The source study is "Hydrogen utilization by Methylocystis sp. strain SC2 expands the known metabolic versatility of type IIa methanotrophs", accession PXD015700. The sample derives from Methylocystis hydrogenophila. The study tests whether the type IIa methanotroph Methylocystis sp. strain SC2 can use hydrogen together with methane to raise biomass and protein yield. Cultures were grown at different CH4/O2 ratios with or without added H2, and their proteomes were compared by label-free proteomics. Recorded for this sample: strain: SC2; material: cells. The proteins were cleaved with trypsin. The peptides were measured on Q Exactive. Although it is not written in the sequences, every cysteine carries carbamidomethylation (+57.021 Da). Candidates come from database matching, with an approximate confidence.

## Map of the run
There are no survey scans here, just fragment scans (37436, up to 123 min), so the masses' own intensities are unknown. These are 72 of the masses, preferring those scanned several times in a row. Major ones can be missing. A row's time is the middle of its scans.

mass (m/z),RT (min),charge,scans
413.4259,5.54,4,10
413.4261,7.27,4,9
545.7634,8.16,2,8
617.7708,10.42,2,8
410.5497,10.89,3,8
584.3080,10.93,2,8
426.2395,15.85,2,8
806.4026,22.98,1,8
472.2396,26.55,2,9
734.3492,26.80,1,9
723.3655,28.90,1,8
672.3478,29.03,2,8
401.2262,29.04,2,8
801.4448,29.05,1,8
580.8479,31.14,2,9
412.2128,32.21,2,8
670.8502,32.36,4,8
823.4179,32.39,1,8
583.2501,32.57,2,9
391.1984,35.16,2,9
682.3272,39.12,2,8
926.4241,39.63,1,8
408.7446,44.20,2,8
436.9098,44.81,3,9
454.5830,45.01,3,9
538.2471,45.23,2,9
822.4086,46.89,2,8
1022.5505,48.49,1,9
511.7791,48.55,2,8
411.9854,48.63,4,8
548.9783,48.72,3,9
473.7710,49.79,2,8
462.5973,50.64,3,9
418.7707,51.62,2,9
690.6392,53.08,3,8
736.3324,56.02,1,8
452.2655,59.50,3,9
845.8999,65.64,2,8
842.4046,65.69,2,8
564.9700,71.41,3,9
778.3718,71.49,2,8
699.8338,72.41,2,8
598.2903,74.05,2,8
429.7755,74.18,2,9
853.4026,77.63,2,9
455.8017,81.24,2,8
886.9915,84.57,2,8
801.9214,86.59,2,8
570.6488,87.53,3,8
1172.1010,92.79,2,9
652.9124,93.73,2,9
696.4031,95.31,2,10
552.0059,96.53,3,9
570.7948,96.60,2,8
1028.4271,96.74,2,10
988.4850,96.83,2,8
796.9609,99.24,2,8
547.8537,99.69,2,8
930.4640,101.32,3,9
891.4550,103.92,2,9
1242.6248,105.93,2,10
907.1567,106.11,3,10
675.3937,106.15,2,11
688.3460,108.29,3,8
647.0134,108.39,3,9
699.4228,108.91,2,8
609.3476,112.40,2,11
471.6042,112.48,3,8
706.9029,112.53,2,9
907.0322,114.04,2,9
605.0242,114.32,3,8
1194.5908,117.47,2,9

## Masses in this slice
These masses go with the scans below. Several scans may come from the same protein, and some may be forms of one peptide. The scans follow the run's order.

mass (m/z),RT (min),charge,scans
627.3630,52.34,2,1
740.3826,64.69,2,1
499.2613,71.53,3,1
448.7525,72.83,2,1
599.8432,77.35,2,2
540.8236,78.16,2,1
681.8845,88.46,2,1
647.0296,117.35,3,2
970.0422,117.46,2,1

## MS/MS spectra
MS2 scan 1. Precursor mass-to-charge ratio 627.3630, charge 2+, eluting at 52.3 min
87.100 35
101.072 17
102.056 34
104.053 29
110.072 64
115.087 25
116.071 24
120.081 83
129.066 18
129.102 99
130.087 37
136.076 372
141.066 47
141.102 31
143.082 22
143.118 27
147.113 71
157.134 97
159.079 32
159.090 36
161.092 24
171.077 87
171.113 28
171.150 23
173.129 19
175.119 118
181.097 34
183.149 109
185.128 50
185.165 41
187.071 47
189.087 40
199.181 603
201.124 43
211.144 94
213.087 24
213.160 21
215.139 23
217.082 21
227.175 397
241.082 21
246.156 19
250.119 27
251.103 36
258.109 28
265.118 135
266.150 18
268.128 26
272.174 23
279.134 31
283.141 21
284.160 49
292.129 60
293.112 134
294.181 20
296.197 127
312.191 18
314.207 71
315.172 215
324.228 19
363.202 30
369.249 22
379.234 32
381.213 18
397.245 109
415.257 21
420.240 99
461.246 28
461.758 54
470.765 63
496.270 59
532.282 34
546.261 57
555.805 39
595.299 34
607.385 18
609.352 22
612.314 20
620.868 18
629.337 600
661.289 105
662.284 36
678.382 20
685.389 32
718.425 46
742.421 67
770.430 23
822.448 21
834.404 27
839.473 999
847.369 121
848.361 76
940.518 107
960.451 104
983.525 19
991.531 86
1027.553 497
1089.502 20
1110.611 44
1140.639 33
Match: ILSTPLPAGGTAR
Confidence in the match: confident, 99%
Peak labels: {"internal AG-CO": 101.072, "internal AG": 129.066, "internal ST-CO": 161.092, "internal ST-H2O": 171.077, "internal LS-CO": 173.129, "y1": 175.119, "internal PL-CO": 183.149, "internal ST": 189.087, "a2": 199.181, "internal LS": 201.124, "internal PL": 211.144, "b2": 227.175, "y2": 246.156, "internal PAGG": 283.141, "internal TPL-H2O": 294.181, "b3-H2O": 296.197, "internal TPL": 312.191, "b3": 314.207, "y7++": 315.172, "y8-NH3++": 363.202, "internal PLPA": 379.234, "b4-H2O": 397.245, "b4": 415.257, "y9++": 420.240, "y5": 461.246, "y10-H2O++": 461.758, "y10++": 470.765, "y6": 532.282, "b6-H2O": 607.385, "y7-NH3": 612.314, "y7": 629.337, "y8": 742.421, "y9-NH3": 822.448, "y9": 839.473, "y10": 940.518, "y11": 1027.553, "y12": 1140.639}

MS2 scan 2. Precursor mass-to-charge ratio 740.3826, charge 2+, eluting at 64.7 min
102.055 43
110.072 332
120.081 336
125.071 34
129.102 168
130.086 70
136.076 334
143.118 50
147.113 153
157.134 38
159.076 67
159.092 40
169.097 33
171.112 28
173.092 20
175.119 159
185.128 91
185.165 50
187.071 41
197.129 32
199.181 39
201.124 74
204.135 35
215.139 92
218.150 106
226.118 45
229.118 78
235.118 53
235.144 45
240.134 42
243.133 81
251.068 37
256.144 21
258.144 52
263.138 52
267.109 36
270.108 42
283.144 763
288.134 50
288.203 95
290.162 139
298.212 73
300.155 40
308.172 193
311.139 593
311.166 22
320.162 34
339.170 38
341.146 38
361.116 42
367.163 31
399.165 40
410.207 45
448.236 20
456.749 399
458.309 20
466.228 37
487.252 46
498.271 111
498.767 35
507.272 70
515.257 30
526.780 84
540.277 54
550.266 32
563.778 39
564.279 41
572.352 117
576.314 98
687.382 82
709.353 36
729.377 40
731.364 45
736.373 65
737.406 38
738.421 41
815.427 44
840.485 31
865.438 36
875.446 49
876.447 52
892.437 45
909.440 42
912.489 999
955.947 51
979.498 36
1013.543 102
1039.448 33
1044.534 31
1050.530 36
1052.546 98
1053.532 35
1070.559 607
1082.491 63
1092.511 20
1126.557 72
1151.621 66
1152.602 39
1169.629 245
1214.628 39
Match: FYVGTPQDNAVLR
Confidence in the match: confident, 99%
Peak labels: {"imm. F": 120.081, "imm. Y": 136.076, "internal AV-CO": 143.118, "internal GT": 159.076, "internal AV": 171.112, "y1": 175.119, "internal PQ": 226.118, "internal YV-CO": 235.144, "internal VGT-H2O": 240.134, "internal VGT": 258.144, "internal YV": 263.138, "a2": 283.144, "y2": 288.203, "b2": 311.139, "internal YVG": 320.162, "internal PQD": 341.146, "b3": 410.207, "y8-NH3++": 448.236, "y8++": 456.749, "y4": 458.309, "y9-H2O++": 498.271, "y9++": 507.272, "y10-H2O++": 526.780, "b5-H2O": 550.266, "y5": 572.352, "y11-H2O++": 576.314, "y6": 687.382, "y8": 912.489, "y9": 1013.543, "y10-H2O": 1052.546, "y10-NH3": 1053.532, "y10": 1070.559, "y11-H2O": 1151.621, "y11-NH3": 1152.602, "y11": 1169.629}

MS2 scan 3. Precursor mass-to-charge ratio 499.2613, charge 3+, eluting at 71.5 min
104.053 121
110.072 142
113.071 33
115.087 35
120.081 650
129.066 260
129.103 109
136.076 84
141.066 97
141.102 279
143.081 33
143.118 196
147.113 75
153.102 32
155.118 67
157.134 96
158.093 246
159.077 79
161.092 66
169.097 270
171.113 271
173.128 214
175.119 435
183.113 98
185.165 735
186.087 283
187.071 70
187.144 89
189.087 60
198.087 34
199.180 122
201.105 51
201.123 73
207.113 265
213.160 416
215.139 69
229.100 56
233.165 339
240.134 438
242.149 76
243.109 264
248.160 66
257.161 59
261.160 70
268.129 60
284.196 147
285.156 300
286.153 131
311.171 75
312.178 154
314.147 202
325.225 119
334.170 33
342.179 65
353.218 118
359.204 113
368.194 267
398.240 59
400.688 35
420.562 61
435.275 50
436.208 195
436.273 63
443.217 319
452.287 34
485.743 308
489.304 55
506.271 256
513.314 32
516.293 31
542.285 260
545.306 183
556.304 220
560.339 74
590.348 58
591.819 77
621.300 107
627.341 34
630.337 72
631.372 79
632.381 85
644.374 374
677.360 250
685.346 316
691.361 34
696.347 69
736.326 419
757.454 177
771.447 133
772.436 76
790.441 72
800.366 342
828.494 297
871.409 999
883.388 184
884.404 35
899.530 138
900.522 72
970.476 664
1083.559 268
Match: GANAVIVADE(+14.02)VMHR
Confidence in the match: possible, 60%
Peak labels: {"imm. M": 104.053, "imm. H": 110.072, "b2": 129.066, "y1-NH3": 158.093, "y1": 175.119, "b3": 243.109, "internal AVI": 284.196, "internal NAV": 285.156, "a4": 286.153, "y2": 312.178, "b4": 314.147, "y5-H2O++": 334.170, "internal NAVI": 398.240, "y6++": 400.688, "y7++": 436.208, "y3": 443.217, "y8++": 485.743, "y4": 542.285, "y10++": 591.819, "y11++": 627.341, "y5": 685.346, "y6": 800.366, "y7": 871.409, "y8": 970.476, "y9": 1083.559}

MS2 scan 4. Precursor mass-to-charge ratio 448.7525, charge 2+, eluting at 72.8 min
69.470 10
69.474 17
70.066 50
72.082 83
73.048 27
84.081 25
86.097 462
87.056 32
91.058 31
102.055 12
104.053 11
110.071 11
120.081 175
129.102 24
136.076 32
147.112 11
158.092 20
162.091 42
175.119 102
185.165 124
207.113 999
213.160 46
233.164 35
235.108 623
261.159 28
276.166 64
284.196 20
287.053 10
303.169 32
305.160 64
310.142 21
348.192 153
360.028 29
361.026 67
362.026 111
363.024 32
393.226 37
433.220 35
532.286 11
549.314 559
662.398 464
Match: SFLVGAFR
Confidence in the match: probable, 90%
Peak labels: {"imm. V": 72.082, "imm. L/I": 86.097, "imm. F": 120.081, "y1-NH3": 158.092, "y1": 175.119, "internal LV-CO": 185.165, "a2": 207.113, "internal LV": 213.160, "internal FL-CO": 233.164, "b2": 235.108, "internal FL": 261.159, "y2-NH3": 305.160, "b3": 348.192, "y3": 393.226, "y4-NH3": 433.220, "y5-NH3": 532.286, "y5": 549.314, "y6": 662.398}

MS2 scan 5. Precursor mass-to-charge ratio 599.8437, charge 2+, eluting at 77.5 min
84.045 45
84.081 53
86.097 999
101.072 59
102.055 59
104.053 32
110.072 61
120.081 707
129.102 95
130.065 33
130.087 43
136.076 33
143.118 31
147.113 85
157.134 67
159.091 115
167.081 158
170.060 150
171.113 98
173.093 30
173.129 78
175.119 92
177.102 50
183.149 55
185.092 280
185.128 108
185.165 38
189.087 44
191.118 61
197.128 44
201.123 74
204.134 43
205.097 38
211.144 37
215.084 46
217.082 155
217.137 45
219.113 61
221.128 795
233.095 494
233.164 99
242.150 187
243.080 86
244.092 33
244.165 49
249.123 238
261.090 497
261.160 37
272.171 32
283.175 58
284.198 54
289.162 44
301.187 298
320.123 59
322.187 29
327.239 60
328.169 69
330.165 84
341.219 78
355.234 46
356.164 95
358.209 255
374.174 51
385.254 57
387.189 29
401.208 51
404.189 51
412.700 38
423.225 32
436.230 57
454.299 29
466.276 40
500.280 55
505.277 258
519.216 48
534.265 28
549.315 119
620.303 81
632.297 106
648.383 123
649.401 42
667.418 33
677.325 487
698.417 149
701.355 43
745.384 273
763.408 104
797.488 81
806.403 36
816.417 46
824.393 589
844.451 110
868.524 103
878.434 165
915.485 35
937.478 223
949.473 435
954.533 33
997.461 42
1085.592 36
Match: SEIAVVVDLPR isolated at M+1
Confidence in the match: likely, 65%
Peak labels: {"imm. E-H2O": 84.045, "imm. L/I": 86.097, "imm. E": 102.055, "y1": 175.119, "a2": 189.087, "b2": 217.082, "y2": 272.171, "b3": 330.165, "y3": 385.254, "b4": 401.208, "b5": 500.280, "b7": 698.417, "y7": 797.488, "y8": 868.524}

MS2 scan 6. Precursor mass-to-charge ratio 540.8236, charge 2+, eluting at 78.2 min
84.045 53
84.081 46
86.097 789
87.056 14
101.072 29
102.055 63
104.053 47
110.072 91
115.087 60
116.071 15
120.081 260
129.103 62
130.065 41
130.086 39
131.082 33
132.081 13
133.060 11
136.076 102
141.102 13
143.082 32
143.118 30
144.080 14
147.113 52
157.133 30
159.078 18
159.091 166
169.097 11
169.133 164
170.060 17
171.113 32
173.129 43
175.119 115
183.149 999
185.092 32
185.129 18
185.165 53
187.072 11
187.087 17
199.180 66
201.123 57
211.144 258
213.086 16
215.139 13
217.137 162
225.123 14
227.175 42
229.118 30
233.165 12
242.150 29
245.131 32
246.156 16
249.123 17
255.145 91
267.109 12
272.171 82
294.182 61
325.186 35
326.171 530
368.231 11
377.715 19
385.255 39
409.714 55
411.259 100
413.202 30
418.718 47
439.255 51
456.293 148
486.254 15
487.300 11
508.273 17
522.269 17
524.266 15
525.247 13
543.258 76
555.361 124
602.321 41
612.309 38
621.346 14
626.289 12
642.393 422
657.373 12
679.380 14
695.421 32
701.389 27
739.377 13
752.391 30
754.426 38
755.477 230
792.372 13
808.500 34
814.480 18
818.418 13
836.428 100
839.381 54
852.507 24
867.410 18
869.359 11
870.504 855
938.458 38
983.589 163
Match: PIDISVALPR
Confidence in the match: probable, 90%
Peak labels: {"imm. L/I": 86.097, "internal VA-CO": 143.118, "internal AL-CO": 157.133, "internal VA": 171.113, "internal IS-CO": 173.129, "y1": 175.119, "a2": 183.149, "internal AL": 185.129, "internal IS": 201.123, "b2": 211.144, "internal ID": 229.118, "y2-NH3": 255.145, "y2": 272.171, "b3": 326.171, "y3-NH3": 368.231, "y3": 385.255, "a4": 411.259, "b4": 439.255, "y4": 456.293, "b5-H2O": 508.273, "y5": 555.361, "y6": 642.393, "y7": 755.477, "y8": 870.504, "y9": 983.589}

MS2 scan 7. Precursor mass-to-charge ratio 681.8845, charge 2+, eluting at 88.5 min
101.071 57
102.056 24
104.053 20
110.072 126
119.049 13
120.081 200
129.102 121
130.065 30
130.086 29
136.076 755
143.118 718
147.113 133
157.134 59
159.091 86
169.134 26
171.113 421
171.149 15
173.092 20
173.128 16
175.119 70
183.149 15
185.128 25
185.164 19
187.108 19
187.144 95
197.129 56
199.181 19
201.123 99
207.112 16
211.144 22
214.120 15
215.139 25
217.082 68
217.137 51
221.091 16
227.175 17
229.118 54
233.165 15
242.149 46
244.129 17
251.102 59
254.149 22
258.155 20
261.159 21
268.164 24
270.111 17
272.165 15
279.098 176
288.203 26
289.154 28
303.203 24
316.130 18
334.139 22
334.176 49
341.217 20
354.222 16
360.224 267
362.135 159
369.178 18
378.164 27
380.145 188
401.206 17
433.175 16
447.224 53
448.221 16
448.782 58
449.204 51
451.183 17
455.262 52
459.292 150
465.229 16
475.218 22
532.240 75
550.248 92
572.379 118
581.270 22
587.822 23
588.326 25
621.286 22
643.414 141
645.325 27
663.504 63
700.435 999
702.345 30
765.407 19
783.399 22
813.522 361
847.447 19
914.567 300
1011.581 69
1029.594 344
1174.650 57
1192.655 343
Match: AVYDTIGALVGGVK
Confidence in the match: confident, 99%
Peak labels: {"y1-H2O": 129.102, "y1-NH3": 130.086, "imm. Y": 136.076, "a2": 143.118, "y1": 147.113, "internal AL-CO": 157.134, "b2": 171.113, "internal AL": 185.128, "internal TI-CO": 187.144, "internal TI-H2O": 197.129, "internal VGG": 214.120, "internal TI": 215.139, "internal DT": 217.082, "internal IGA": 242.149, "internal YD-CO": 251.102, "internal YD": 279.098, "y3": 303.203, "b3": 334.176, "internal GALV": 341.217, "y4": 360.224, "internal YDT-H2O": 362.135, "internal VYD": 378.164, "internal YDT": 380.145, "y10-H2O++": 448.782, "b4": 449.204, "y5": 459.292, "b5-H2O": 532.240, "b5": 550.248, "y6": 572.379, "y12-H2O++": 587.822, "y12-H2O++ isotope": 588.326, "y7": 643.414, "b6-H2O": 645.325, "y8": 700.435, "b7-H2O": 702.345, "y9": 813.522, "y10": 914.567, "y11-H2O": 1011.581, "y11": 1029.594, "y12-H2O": 1174.650, "y12": 1192.655}

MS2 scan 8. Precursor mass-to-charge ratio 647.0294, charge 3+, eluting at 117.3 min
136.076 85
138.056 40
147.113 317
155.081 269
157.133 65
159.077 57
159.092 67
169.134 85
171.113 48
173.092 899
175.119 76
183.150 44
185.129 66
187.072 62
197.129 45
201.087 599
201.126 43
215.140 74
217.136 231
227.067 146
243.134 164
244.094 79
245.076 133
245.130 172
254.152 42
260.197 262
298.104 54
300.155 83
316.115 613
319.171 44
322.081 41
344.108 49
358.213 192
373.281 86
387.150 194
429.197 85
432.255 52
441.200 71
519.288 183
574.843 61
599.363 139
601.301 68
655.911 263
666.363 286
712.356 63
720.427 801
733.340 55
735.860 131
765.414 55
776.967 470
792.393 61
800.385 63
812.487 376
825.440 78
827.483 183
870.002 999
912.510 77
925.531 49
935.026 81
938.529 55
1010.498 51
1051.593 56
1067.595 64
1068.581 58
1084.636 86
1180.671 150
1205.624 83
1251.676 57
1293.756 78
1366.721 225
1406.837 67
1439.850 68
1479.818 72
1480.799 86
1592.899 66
Match: AEDAIELITRPLEDIIK
Confidence in the match: confident, 99%
Peak labels: {"y1": 147.113, "internal AI-CO": 157.133, "internal DA-CO": 159.077, "a2": 173.092, "internal AI": 185.129, "internal DA": 187.072, "internal IT-H2O": 197.129, "b2": 201.087, "internal IT": 215.140, "internal ED-H2O": 227.067, "internal IE": 243.134, "internal ED": 245.076, "y2": 260.197, "b3-H2O": 298.104, "internal DAI": 300.155, "b3": 316.115, "y3": 373.281, "b4": 387.150, "internal EDAI": 429.197, "y10++": 599.363, "y11++": 655.911, "y12++": 720.427, "y13++": 776.967, "y14++": 812.487, "y7": 827.483, "y15++": 870.002, "y9": 1084.636, "y12": 1439.850}

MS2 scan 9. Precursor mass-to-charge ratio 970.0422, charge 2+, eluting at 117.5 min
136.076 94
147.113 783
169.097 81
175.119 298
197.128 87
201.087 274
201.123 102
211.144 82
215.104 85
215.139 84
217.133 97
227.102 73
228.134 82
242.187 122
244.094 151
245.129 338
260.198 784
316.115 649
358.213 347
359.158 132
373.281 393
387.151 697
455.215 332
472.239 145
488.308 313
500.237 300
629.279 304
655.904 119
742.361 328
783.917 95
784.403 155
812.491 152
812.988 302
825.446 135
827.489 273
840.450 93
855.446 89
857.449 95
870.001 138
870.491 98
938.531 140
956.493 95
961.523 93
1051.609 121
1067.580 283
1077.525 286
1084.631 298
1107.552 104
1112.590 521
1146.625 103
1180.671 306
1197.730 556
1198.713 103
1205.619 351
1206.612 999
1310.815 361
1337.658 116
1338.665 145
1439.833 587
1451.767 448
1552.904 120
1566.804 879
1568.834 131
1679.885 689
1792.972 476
Same neutral mass as scan 8, in a different charge state and at about the same time. Shared peaks include that scan's y2, y3, y7, y9, y11++, y12, y14++ and y15++.
Match: AEDAIELITRPLEDIIK
Confidence in the match: confident, 99%
Peak labels: {"y1": 147.113, "internal IT-H2O": 197.128, "b2": 201.087, "internal PL": 211.144, "internal IT": 215.139, "y2-H2O": 242.187, "y2": 260.198, "b3": 316.115, "a4": 359.158, "y3": 373.281, "b4": 387.151, "internal PLED": 455.215, "a5": 472.239, "y4": 488.308, "b5": 500.237, "b6": 629.279, "y11++": 655.904, "b7": 742.361, "y14++": 812.491, "y7": 827.489, "b15++": 840.450, "b8": 855.446, "y15++": 870.001, "b9": 956.493, "precursor-NH3++": 961.523, "y9": 1084.631, "b10": 1112.590, "y10": 1197.730, "y11": 1310.815, "y12": 1439.833, "b13": 1451.767, "b14": 1566.804, "b15": 1679.885, "b16": 1792.972}

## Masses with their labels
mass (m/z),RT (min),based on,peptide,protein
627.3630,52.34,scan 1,ILSTPLPAGGTAR,Efflux RND transporter permease subunit (A0ABX6EIV2)
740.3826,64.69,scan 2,FYVGTPQDNAVLR,Efflux RND transporter permease subunit (A0ABX6EIV2)
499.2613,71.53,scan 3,GANAVIVADE(+14.02)VMHR (uncertain),"Efflux RND transporter permease subunit (A0ABX6EIV2), if the peptide is right"
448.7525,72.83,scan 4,SFLVGAFR,Efflux RND transporter permease subunit (A0ABX6EIV2)
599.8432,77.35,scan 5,SEIAVVVDLPR isolated at M+1 (uncertain),"Efflux RND transporter permease subunit (A0ABX6EIV2), if the peptide is right"
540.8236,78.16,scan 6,PIDISVALPR,-
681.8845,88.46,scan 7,AVYDTIGALVGGVK,Efflux RND transporter permease subunit (A0ABX6EIV2)
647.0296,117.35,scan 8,AEDAIELITRPLEDIIK,Efflux RND transporter permease subunit (A0ABX6EIV2)
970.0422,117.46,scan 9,AEDAIELITRPLEDIIK,Efflux RND transporter permease subunit (A0ABX6EIV2)

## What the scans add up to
- Scans 1, 2, 4, 7, 8 and 9: 5 peptides of Efflux RND transporter permease subunit (F7D13_09720, A0ABX6EIV2, Methylocystis rosea). These scans cover residues 65-81, 104-116, 226-233, 765-778 and 808-820 of its 1078 residues. Scans 3 and 5 may belong here too.